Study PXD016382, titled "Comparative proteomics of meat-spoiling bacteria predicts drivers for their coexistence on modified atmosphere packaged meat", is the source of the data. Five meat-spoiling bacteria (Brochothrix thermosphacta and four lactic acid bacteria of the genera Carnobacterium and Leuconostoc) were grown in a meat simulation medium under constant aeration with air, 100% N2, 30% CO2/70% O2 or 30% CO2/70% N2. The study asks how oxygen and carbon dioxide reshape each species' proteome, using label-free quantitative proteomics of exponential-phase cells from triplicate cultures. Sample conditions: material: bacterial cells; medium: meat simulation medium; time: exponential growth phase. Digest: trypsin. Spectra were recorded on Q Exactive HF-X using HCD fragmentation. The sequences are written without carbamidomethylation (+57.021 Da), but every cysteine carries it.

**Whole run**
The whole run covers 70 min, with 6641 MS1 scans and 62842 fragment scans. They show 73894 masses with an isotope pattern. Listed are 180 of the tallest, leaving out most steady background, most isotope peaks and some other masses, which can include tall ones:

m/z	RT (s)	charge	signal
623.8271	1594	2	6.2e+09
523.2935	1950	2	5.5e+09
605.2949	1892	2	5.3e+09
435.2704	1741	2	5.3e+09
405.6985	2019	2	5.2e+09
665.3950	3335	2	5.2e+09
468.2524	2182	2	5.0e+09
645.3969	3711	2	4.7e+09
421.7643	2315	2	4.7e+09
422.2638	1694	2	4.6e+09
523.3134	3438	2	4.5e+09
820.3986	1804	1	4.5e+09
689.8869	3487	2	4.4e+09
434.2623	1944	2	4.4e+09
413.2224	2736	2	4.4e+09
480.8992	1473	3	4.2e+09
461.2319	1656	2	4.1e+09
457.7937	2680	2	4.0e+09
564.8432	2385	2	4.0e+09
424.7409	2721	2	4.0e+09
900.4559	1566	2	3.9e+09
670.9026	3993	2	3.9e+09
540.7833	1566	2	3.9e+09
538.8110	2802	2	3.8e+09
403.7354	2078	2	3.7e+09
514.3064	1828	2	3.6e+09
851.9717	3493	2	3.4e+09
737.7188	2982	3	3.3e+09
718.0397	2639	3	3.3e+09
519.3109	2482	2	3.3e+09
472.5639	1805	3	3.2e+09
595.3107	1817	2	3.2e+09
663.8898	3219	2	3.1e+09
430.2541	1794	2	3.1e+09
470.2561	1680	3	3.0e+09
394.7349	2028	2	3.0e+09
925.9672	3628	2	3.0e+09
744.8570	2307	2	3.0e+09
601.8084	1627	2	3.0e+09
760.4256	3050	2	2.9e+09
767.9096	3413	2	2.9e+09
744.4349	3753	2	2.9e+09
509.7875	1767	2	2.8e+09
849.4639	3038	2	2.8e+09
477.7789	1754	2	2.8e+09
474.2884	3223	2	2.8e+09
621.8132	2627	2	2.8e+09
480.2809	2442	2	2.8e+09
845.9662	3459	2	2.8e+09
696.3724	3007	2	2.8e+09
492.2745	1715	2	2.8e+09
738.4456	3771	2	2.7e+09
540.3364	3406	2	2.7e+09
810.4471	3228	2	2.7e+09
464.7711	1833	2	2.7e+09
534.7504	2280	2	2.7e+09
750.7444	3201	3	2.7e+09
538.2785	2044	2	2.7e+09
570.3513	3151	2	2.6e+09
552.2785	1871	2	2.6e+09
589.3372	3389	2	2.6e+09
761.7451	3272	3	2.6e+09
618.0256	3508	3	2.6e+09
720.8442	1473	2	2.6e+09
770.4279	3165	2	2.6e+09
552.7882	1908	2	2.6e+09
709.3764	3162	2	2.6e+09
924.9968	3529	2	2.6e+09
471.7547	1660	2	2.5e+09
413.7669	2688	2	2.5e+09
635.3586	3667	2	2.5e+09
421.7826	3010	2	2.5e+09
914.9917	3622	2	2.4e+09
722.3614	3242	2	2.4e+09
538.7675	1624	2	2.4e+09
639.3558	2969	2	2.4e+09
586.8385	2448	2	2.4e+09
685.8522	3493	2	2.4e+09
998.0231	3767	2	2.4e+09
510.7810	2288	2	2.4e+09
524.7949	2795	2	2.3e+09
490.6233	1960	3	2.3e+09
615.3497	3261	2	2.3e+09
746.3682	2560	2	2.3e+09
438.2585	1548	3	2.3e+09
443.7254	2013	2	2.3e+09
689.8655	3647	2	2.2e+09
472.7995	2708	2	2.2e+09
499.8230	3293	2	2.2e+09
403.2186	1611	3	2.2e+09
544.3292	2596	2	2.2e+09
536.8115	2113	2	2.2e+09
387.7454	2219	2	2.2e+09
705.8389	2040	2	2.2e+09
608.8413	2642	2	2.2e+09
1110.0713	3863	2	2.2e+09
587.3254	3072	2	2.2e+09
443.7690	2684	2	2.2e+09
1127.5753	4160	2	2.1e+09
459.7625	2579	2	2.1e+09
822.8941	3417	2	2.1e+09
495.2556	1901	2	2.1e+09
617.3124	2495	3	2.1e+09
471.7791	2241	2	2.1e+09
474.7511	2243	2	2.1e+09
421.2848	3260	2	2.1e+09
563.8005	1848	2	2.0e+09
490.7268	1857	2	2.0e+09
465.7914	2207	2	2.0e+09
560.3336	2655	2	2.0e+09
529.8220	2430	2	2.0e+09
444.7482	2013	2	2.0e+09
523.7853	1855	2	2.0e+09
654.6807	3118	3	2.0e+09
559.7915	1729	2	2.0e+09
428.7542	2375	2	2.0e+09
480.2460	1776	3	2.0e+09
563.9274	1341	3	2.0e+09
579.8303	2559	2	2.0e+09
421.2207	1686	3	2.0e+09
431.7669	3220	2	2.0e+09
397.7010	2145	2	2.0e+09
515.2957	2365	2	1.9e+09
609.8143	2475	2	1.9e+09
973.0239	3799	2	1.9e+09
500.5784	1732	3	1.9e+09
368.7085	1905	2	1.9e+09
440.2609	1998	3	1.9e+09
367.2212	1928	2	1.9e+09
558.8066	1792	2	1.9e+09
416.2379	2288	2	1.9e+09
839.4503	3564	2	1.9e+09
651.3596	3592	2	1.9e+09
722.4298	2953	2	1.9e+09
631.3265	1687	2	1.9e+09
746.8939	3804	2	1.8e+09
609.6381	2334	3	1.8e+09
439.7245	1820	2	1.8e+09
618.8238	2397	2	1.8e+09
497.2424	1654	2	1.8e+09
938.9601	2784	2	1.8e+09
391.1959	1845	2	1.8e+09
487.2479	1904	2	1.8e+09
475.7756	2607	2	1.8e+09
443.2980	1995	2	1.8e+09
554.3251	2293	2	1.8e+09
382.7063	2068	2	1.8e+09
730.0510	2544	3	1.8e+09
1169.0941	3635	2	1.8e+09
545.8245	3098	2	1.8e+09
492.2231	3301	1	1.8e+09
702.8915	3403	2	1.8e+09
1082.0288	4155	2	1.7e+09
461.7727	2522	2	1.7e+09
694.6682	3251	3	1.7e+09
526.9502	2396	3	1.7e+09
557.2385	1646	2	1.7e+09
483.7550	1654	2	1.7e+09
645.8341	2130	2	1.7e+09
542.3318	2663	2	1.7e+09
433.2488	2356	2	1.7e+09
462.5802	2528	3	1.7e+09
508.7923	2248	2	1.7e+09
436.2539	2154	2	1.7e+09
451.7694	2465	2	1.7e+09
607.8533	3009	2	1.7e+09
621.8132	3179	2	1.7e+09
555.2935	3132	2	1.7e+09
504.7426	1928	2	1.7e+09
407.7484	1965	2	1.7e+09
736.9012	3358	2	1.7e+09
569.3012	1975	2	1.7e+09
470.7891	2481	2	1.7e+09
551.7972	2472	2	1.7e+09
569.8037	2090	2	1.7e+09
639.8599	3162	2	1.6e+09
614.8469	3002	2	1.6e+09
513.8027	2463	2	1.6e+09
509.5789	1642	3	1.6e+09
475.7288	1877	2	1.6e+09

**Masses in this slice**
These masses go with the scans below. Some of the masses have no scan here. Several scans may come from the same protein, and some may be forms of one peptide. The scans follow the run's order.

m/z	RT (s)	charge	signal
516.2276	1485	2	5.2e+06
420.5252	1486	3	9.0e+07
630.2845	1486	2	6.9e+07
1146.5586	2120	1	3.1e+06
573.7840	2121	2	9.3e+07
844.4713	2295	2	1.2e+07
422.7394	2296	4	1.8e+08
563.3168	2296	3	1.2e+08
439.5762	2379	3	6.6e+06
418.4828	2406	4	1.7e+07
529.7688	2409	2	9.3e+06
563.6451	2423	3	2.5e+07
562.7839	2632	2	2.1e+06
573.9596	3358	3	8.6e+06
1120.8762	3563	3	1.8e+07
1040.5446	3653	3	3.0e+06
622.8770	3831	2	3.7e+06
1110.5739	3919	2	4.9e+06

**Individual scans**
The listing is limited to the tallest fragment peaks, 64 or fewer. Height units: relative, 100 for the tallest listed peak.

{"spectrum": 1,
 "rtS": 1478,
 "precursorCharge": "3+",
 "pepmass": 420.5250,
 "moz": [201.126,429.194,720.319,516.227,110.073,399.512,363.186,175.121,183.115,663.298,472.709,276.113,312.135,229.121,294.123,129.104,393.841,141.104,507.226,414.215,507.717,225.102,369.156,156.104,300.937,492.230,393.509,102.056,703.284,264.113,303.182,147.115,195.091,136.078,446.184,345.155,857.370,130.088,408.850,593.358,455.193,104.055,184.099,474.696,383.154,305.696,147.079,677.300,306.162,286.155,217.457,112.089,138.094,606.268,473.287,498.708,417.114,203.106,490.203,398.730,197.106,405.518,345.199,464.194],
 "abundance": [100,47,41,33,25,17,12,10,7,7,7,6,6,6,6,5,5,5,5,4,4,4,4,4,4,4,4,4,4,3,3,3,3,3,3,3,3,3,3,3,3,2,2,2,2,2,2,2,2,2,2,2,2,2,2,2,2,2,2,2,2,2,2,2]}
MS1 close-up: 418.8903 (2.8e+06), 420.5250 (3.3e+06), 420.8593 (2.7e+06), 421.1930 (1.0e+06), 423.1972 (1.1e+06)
Possible peptides: {"DLSSHGGNEGMR": "near certain"}
Identified fragments: 175.121 y1, 306.162 y2, 363.186 y3, 492.230 y4, 606.268 y5, 663.298 y6, 720.319 y7, 429.194 y8(2+), 472.709 y9(2+), 516.227 y10(2+), 229.121 b2, 464.194 y9-NH3(2+), 507.226 y10-H2O(2+), 507.717 y10-NH3(2+), 201.126 a2, 195.091 internal-HG, 197.106 internal-SH-CO, 225.102 internal-SH, 294.123 internal-SSH-H2O, 312.135 internal-SSH, 369.156 internal-SSHG, 102.056 E immonium, 104.055 M immonium, 110.073 H immonium, 112.089 R-NH3 immonium

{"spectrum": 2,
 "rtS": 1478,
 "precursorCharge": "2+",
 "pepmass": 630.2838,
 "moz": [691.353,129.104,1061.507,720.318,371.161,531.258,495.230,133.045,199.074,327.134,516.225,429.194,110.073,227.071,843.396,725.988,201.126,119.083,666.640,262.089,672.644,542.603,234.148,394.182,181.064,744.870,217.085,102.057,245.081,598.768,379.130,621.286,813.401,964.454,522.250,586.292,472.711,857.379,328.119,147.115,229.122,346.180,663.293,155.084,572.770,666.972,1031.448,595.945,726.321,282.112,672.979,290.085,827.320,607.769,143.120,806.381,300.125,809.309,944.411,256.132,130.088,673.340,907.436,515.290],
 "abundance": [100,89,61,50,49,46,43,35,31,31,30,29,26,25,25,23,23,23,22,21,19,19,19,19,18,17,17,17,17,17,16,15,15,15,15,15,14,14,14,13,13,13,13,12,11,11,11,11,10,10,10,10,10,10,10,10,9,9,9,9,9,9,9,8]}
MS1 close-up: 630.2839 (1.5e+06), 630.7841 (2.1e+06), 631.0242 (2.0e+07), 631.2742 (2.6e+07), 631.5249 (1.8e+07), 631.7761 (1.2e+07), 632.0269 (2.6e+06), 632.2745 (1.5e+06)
Same neutral mass as scan 1, at another charge and at about the same time. The peaks in common include scan 1's b2, y6, y7, y8(2+), y9(2+) and y10(2+).
Possible peptides: {"DLSSHGGNEGMR": "near certain"}
Identified fragments: 663.293 y6, 720.318 y7, 857.379 y8, 429.194 y8(2+), 944.411 y9, 472.711 y9(2+), 1031.448 y10, 516.225 y10(2+), 572.770 y11(2+), 229.122 b2, 201.126 a2, 621.286 p-H2O(2+), 102.057 E immonium, 110.073 H immonium
Probable second peptide in the scan: EDTCETCHGNGAKPGTDPVTCSK, charge 4, m/z 631.02; its peaks: 147.115 y1, 234.148 y2, 245.081 b2, 394.182 y3, 495.230 y4, 691.353 y6, 806.381 y7, 907.436 y8, 964.454 y9, 1061.507 y10

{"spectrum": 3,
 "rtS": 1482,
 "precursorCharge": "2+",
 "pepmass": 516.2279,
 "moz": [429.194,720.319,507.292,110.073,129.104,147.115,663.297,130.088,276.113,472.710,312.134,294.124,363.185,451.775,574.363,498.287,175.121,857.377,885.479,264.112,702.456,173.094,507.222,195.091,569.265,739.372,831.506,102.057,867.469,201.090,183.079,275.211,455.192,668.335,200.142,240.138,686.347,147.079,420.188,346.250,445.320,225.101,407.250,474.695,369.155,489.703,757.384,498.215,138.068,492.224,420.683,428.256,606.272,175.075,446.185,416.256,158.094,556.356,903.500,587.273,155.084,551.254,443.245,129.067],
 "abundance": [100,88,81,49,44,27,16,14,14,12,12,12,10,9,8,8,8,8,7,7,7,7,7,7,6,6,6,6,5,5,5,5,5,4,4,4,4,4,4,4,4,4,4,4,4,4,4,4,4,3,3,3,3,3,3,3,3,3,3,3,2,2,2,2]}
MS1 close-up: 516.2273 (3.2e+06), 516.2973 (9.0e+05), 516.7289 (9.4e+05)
Relative to scan 2, this peptide measures about 228.11 Da lighter. The two peak together, so the shorter may have broken off the longer in the ion source. Shared peaks include scan 2's y6, y7, y8, y8(2+) and y9(2+).
Possible peptides: {"SSHGGNEGMR": "near certain"}
Identified fragments: 175.121 y1, 363.185 y3, 492.224 y4, 606.272 y5, 663.297 y6, 720.319 y7, 857.377 y8, 429.194 y8(2+), 472.710 y9(2+), 175.075 b2, 312.134 b3, 369.155 b4, 158.094 y1-NH3, 420.188 y8-H2O(2+), 420.683 y8-NH3(2+), 294.124 b3-H2O, 147.079 a2, 507.222 p-H2O(2+), 195.091 internal-HG, 225.101 internal-SH, 102.057 E immonium, 110.073 H immonium

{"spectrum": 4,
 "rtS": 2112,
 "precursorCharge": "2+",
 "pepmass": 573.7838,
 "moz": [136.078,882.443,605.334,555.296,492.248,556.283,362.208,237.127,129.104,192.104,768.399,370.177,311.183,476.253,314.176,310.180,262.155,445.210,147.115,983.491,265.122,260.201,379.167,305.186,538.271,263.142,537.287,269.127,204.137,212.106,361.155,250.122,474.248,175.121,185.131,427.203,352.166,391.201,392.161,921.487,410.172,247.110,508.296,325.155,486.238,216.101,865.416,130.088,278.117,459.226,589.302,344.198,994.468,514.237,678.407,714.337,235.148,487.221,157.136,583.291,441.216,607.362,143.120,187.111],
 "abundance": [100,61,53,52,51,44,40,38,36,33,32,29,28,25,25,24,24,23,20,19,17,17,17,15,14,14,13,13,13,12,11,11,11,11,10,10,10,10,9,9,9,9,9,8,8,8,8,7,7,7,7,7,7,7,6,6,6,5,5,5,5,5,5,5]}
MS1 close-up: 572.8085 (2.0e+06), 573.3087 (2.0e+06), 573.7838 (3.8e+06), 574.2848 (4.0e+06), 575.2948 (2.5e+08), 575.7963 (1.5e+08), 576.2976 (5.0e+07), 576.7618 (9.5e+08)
Possible peptides: {"YTNYITESR": "near certain"}
Identified fragments: 175.121 y1, 262.155 y2, 391.201 y3, 492.248 y4, 605.334 y5, 768.399 y6, 882.443 y7, 983.491 y8, 265.122 b2, 379.167 b3, 865.416 y7-NH3, 247.110 b2-H2O, 361.155 b3-H2O, 237.127 a2, 136.078 Y immonium

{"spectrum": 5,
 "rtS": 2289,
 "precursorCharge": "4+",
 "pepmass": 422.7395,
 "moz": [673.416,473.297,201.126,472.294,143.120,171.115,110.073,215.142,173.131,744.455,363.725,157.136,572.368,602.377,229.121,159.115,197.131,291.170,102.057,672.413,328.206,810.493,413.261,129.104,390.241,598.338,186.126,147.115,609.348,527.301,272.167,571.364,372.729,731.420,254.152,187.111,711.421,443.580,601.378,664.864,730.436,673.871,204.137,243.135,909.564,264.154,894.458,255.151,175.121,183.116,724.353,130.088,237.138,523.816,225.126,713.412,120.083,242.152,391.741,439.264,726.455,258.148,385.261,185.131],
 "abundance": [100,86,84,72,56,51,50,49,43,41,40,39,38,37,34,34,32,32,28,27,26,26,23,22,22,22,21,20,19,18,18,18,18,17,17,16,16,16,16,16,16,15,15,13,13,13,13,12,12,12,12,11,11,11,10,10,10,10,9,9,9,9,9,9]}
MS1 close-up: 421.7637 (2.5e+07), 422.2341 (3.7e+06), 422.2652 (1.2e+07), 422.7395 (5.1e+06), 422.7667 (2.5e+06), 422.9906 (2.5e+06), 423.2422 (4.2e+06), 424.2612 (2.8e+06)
Possible peptides: {"VELENGHVVLAHVSGK": "near certain"}
Identified fragments: 147.115 y1, 204.137 y2, 291.170 y3, 390.241 y4, 527.301 y5, 264.154 y5(2+), 598.338 y6, 711.421 y7, 810.493 y8, 909.564 y9, 523.816 y10(2+), 609.348 y12(2+), 673.871 y13(2+), 229.121 b2, 129.104 y1-H2O, 130.088 y1-NH3, 186.126 y2-H2O, 187.111 y2-NH3, 255.151 y5-H2O(2+), 664.864 y13-H2O(2+), 201.126 a2, 102.057 E immonium, 110.073 H immonium
Probable second peptide in the scan: VATVSLPR, charge 2, m/z 421.76; its peaks: 171.115 b2, 175.121 y1, 385.261 y3, 472.294 y4, 571.364 y5, 672.413 y6

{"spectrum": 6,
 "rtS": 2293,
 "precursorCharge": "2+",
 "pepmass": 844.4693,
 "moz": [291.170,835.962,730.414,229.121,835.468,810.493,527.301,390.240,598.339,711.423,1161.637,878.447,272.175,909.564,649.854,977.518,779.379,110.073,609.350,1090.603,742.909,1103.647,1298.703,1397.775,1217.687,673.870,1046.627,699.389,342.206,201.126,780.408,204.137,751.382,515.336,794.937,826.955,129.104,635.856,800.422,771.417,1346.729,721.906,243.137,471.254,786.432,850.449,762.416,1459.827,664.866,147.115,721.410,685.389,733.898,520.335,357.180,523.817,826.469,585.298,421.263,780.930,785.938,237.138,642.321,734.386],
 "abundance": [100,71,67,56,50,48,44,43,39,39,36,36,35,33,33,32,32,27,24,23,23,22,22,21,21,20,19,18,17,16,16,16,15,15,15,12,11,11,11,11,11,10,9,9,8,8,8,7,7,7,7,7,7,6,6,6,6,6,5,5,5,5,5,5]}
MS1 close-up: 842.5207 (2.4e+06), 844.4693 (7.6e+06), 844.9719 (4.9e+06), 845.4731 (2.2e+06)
Same neutral mass as scan 5, in a different charge state and at about the same time. Recurring here: scan 5's y5, y6, y7, y8, y9, y10(2+), y12(2+) and y13(2+).
Possible peptides: {"VELENGHVVLAHVSGK": "near certain"}
Identified fragments: 147.115 y1, 204.137 y2, 291.170 y3, 390.240 y4, 527.301 y5, 598.339 y6, 711.423 y7, 810.493 y8, 909.564 y9, 1046.627 y10, 523.817 y10(2+), 1103.647 y11, 1217.687 y12, 609.350 y12(2+), 1346.729 y13, 673.870 y13(2+), 1459.827 y14, 730.414 y14(2+), 794.937 y15(2+), 229.121 b2, 342.206 b3, 471.254 b4, 585.298 b5, 642.321 b6, 779.379 b7, 878.447 b8, 977.518 b9, 1090.603 b10, 1161.637 b11, 1298.703 b12, 649.854 b12(2+), 1397.775 b13, 699.389 b13(2+), 742.909 b14(2+), 771.417 b15(2+), 129.104 y1-H2O, 664.866 y13-H2O(2+), 721.410 y14-H2O(2+), 721.906 y14-NH3(2+), 785.938 y15-H2O(2+), 733.898 b14-H2O(2+), 734.386 b14-NH3(2+), 762.416 b15-H2O(2+), 201.126 a2, 751.382 a7, 850.449 a8, 835.468 p-H2O(2+), 835.962 p-NH3(2+), 237.138 internal-HV, 243.137 internal-EL, 357.180 internal-LEN, 421.263 internal-VLAH, 110.073 H immonium

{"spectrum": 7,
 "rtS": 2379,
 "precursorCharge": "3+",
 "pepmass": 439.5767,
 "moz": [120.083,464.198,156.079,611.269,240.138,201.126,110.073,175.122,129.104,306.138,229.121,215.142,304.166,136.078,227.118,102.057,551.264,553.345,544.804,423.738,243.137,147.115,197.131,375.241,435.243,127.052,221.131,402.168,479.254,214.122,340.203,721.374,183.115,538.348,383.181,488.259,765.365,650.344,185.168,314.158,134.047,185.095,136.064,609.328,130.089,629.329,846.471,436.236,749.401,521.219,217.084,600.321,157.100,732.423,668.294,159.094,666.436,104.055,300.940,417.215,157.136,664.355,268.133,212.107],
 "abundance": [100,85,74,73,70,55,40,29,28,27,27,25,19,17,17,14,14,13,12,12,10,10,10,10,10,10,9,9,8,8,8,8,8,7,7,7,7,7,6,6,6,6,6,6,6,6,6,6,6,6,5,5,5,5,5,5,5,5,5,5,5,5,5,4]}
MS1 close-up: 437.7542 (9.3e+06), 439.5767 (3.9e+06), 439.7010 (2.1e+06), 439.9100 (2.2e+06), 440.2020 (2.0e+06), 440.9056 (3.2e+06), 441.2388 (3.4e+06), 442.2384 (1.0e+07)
Compared with scan 6, this peptide measures about 371.22 Da lighter. Recurring here: scan 6's b2. Moved by the same mass: that scan's y5 to 156.079 (y1 here), y6 to 227.118 (y2 here), y7 to 340.203 (y3 here), y9 to 538.348 (y5 here), y11 to 732.423 (y7 here).
Possible peptides: {"VELENGHVVLAH": "near certain"}
Identified fragments: 156.079 y1, 227.118 y2, 340.203 y3, 538.348 y5, 732.423 y7, 846.471 y8, 423.738 y8(2+), 488.259 y9(2+), 544.804 y10(2+), 609.328 y11(2+), 229.121 b2, 479.254 y9-H2O(2+), 600.321 y11-H2O(2+), 201.126 a2, 102.057 E immonium, 110.073 H immonium

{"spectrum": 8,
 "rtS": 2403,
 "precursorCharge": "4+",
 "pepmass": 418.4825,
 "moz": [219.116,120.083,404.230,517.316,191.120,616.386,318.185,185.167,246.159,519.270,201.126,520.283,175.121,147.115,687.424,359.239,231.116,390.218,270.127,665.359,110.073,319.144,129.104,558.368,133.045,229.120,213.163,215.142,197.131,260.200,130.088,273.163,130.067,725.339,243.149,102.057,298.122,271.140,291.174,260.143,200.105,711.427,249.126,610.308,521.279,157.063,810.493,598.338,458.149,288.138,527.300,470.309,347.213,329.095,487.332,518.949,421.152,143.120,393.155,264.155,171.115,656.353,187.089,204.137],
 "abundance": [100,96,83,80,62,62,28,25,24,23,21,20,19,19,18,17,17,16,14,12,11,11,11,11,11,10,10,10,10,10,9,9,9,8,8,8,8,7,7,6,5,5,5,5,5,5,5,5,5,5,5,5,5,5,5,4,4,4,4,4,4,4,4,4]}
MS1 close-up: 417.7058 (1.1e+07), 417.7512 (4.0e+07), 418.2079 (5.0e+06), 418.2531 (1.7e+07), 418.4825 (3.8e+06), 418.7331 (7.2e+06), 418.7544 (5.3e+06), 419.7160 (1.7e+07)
Possible peptides: {"VELEN(-nh3)GHVVLAHVSGK": "long shot"}
Identified fragments: 147.115 y1, 204.137 y2, 291.174 y3, 527.300 y5, 264.155 y5(2+), 598.338 y6, 711.427 y7, 810.493 y8, 665.359 y13(2+), 229.120 b2, 129.104 y1-H2O, 130.088 y1-NH3, 273.163 y3-H2O, 347.213 y7-H2O(2+), 656.353 y13-H2O(2+), 201.126 a2, 102.057 E immonium, 110.073 H immonium

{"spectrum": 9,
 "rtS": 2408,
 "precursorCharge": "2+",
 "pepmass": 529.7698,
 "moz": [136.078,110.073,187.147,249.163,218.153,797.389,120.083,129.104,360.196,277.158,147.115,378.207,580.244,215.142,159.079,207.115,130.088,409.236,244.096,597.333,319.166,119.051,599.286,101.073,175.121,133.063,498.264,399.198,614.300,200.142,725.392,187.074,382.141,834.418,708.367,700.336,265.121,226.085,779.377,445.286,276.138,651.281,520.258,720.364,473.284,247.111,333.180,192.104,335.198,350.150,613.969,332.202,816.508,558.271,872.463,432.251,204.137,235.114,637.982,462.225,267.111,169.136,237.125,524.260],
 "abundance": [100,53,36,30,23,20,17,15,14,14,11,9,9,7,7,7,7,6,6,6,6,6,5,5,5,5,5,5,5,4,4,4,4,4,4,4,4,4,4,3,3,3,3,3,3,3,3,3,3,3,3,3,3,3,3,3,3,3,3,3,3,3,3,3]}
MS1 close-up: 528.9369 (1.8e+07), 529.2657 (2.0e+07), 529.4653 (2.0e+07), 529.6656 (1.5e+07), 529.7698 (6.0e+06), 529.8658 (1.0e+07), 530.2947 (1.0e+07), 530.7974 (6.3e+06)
Possible peptides: {"DAFQVYTSK": "near certain"}
Identified fragments: 147.115 y1, 335.198 y3, 498.264 y4, 597.333 y5, 725.392 y6, 872.463 y7, 187.074 b2, 129.104 y1-H2O, 130.088 y1-NH3, 708.367 y6-NH3, 159.079 a2, 101.073 Q immonium, 120.083 F immonium, 136.078 Y immonium

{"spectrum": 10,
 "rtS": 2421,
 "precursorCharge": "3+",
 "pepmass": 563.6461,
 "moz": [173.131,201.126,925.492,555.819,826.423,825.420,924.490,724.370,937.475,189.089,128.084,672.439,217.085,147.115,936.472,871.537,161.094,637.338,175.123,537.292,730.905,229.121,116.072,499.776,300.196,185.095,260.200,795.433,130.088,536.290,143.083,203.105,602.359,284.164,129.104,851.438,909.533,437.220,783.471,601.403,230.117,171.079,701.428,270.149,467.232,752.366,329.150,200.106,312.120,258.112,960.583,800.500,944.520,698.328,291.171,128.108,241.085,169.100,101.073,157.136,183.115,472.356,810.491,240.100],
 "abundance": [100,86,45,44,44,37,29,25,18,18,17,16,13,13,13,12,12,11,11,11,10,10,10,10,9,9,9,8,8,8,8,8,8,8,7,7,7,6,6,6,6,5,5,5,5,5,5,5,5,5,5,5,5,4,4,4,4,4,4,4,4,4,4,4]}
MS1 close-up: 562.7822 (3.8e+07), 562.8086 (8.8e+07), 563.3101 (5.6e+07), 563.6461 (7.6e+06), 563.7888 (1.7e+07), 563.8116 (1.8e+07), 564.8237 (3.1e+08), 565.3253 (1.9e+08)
Possible peptides: {"VELEN(deam)GHVVLAHVSGK": "long shot"}
Identified fragments: 147.115 y1, 291.171 y3, 810.491 y8, 730.905 y14(2+), 795.433 y15(2+), 229.121 b2, 129.104 y1-H2O, 130.088 y1-NH3, 537.292 b10-H2O(2+), 201.126 a2

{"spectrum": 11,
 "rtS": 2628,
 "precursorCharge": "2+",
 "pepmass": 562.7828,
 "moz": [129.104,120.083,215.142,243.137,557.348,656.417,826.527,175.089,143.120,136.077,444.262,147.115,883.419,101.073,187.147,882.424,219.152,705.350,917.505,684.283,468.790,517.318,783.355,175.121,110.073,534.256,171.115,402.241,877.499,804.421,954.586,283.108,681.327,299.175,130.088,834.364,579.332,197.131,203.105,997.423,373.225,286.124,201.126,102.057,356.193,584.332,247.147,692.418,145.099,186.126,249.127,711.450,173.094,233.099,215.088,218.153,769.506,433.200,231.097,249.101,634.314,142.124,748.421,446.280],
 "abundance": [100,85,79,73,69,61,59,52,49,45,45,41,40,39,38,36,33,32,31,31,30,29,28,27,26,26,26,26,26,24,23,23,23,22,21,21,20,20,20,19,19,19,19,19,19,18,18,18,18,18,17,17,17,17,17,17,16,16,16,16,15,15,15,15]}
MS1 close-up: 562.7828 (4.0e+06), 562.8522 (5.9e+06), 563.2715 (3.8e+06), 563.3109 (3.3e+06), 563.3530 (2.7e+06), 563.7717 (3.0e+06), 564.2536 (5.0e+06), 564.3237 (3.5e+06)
Possible peptides: {"IEVVFCSDR": "near certain"}
Identified fragments: 175.121 y1, 684.283 y5, 783.355 y6, 882.424 y7, 243.137 b2, 433.200 y7-NH3(2+), 215.142 a2, 102.057 E immonium, 120.083 F immonium
Probable second peptide in the scan: AVQGLVIAPTR, charge 2, m/z 562.85; its peaks: 171.115 b2, 299.175 b3, 373.225 y3, 444.262 y4, 557.348 y5, 656.417 y6, 769.506 y7, 826.527 y8, 954.586 y9

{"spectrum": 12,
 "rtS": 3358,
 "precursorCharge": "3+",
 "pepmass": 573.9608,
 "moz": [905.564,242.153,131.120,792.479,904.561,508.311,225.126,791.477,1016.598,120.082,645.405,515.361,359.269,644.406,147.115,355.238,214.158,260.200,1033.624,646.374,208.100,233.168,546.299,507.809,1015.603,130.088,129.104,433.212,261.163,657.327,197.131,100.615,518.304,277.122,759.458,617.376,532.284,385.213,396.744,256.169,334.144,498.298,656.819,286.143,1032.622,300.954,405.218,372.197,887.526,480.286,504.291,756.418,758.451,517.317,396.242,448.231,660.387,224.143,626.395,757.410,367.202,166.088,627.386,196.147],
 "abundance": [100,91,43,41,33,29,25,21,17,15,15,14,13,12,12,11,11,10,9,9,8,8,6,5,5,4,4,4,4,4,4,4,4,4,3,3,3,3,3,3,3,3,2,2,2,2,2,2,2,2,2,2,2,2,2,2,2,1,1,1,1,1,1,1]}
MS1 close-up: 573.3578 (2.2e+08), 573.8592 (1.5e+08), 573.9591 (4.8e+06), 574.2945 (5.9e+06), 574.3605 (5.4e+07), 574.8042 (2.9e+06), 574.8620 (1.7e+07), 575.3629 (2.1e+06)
Possible peptides: {"FIFPEYVHTYFEK": "very likely"}
Identified fragments: 147.115 y1, 656.819 y10(2+), 261.163 b2, 129.104 y1-H2O, 130.088 y1-NH3, 405.218 y3-H2O, 233.168 a2, 120.082 F immonium

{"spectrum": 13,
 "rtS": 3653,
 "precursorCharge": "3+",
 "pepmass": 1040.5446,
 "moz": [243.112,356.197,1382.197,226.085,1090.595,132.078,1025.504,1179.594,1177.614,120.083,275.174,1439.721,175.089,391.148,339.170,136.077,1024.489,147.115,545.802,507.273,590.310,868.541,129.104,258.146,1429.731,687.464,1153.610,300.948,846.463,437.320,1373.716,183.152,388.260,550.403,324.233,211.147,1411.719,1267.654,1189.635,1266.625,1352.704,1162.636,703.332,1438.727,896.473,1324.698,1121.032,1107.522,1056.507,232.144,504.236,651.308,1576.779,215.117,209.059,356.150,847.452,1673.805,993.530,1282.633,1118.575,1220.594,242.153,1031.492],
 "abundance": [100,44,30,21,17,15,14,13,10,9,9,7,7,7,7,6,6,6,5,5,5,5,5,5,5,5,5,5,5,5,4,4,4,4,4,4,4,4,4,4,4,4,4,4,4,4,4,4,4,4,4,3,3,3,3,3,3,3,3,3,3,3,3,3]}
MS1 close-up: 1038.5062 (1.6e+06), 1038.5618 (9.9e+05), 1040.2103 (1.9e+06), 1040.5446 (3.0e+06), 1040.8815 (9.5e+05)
Possible peptides: {"NQIPIILLHGSGGDEYSFSPFSEELIQK via the M+1 peak": "very likely"}
Identified fragments: 147.115 y1, 275.174 y2, 388.260 y3, 846.463 y7, 993.530 y8, 1090.595 y9, 545.802 y9(2+), 1177.614 y10, 1324.698 y11, 1411.719 y12, 1107.522 y20(2+), 1220.594 y22(2+), 1382.197 y25(2+), 1438.727 y26(2+), 243.112 b2, 356.197 b3, 129.104 y1-H2O, 258.146 y2-NH3, 1373.716 y25-NH3(2+), 1429.731 y26-H2O(2+), 226.085 b2-NH3, 339.170 b3-NH3, 215.117 a2, 183.152 internal-IP-CO, 211.147 internal-IP, 242.153 internal-QI, 324.233 internal-IPI, 437.320 internal-IPII, 550.403 internal-PIILL, 687.464 internal-PIILLH, 120.083 F immonium, 136.077 Y immonium

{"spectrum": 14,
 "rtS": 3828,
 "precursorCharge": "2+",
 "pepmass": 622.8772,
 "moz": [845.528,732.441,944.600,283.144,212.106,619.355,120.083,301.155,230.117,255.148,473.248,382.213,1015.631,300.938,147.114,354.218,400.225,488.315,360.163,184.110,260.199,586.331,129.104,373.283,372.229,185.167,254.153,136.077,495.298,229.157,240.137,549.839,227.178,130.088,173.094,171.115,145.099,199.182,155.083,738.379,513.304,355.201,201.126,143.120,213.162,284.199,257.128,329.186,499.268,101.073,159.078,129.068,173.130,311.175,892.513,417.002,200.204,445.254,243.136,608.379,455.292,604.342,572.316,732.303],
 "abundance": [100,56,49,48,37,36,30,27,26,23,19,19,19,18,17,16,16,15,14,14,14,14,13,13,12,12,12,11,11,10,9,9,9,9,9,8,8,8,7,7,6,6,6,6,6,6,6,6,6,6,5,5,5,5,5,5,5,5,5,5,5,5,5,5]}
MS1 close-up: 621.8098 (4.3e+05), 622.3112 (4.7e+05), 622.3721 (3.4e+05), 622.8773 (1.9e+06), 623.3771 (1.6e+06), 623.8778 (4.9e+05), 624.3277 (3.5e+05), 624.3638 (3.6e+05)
Possible peptides: {"AGTAVLLMDILK": "near certain"}
Identified fragments: 147.114 y1, 260.199 y2, 373.283 y3, 488.315 y4, 619.355 y5, 732.441 y6, 845.528 y7, 944.600 y8, 1015.631 y9, 129.068 b2, 230.117 b3, 301.155 b4, 400.225 b5, 513.304 b6, 129.104 y1-H2O, 130.088 y1-NH3, 549.839 y10-H2O(2+), 212.106 b3-H2O, 283.144 b4-H2O, 382.213 b5-H2O, 495.298 b6-H2O, 608.379 b7-H2O, 101.073 a2, 372.229 a5, 143.120 internal-AV-CO, 145.099 internal-TA-CO, 155.083 internal-TA-H2O, 159.078 internal-GT, 171.115 internal-AV, 173.094 internal-TA, 185.167 internal-VL-CO, 199.182 internal-LL-CO, 213.162 internal-VL, 227.178 internal-LL, 284.199 internal-AVL, 329.186 internal-GTAV, 360.163 internal-LMD, 473.248 internal-LLMD

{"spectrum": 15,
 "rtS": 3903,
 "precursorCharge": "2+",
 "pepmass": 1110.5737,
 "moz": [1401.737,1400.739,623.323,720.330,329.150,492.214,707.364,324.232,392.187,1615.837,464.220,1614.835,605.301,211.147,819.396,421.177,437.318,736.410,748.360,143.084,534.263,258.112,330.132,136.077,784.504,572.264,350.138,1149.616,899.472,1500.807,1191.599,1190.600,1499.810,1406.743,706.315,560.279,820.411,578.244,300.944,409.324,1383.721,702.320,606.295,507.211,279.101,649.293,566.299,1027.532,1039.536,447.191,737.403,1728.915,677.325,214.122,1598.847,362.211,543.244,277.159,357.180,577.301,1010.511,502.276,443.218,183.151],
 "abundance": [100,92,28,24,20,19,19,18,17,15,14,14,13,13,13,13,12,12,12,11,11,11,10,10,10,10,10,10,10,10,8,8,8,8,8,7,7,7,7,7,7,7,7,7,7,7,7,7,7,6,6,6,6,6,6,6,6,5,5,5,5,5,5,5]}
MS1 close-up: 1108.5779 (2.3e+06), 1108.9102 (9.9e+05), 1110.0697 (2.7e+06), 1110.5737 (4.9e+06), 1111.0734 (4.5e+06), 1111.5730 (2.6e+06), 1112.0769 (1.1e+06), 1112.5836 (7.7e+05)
Possible peptides: {"AAADYLDVPLYQYLGGFNTK via the M+1 peak": "very likely"}
Identified fragments: 362.211 y3, 566.299 y5, 623.323 y6, 736.410 y7, 899.472 y8, 1027.532 y9, 1190.600 y10, 1400.739 y12, 1499.810 y13, 1614.835 y14, 143.084 b2, 214.122 b3, 329.150 b4, 492.214 b5, 605.301 b6, 720.330 b7, 819.396 b8, 606.295 y6-NH3, 1010.511 y9-NH3, 1383.721 y12-NH3, 702.320 b7-H2O, 464.220 a5, 577.301 a6, 183.151 internal-PL-CO, 211.147 internal-PL, 258.112 internal-AAD, 277.159 internal-YL, 279.101 internal-DY, 350.138 internal-ADY, 392.187 internal-DYL, 421.177 internal-AADY, 502.276 internal-PLYQ, 507.211 internal-DYLD, 136.077 Y immonium, 1191.599 y10+i, 1401.737 y12+i, 1500.807 y13+i, 1615.837 y14+i

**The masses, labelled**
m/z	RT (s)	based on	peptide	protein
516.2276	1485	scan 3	SSHGGNEGMR	DUF975 family protein (A0AAW9JYB8)
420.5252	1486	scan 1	DLSSHGGNEGMR	DUF975 family protein (A0AAW9JYB8)
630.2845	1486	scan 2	DLSSHGGNEGMR	DUF975 family protein (A0AAW9JYB8)
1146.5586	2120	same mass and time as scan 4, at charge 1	YTNYITESR	DUF975 family protein (A0AAW9JYB8)
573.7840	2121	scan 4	YTNYITESR	DUF975 family protein (A0AAW9JYB8)
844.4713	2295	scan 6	VELENGHVVLAHVSGK	infA
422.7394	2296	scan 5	VELENGHVVLAHVSGK	infA
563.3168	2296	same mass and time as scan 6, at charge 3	VELENGHVVLAHVSGK	infA
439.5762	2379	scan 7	VELENGHVVLAH	infA
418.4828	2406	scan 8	VELEN(-nh3)GHVVLAHVSGK (only a guess)	infA, if the peptide is right
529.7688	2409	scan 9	DAFQVYTSK	DUF975 family protein (A0AAW9JYB8)
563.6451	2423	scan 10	VELEN(deam)GHVVLAHVSGK (only a guess)	infA, if the peptide is right
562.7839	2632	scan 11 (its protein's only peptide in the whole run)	IEVVFCSDR	MerR family transcriptional regulator (A0AAW9KA54) (rests on one peptide)
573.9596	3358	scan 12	FIFPEYVHTYFEK	Alpha/beta fold hydrolase (A0AAW9K2M0)
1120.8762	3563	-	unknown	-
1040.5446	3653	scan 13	NQIPIILLHGSGGDEYSFSPFSEELIQK via the M+1 peak	Alpha/beta fold hydrolase (A0AAW9K2M0)
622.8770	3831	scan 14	AGTAVLLMDILK	plsY
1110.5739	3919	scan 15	AAADYLDVPLYQYLGGFNTK via the M+1 peak	eno

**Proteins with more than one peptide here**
- Scans 1, 2, 3, 4 and 9: 4 peptides of DUF975 family protein (RAK27_03410, A0AAW9JYB8). These scans cover residues 119-127 and 170-190 of its 265 residues.
- Scans 5, 6 and 7: 2 peptides of Translation initiation factor IF-1 (infA, A0AAW9JV59). These scans cover residues 24-39 of its 72 residues. Scans 8 and 10 may belong here too.
- Scans 12 and 13: 2 peptides of Alpha/beta fold hydrolase (RAK27_03415, A0AAW9K2M0). These scans cover residues 39-66 and 238-250 of its 292 residues.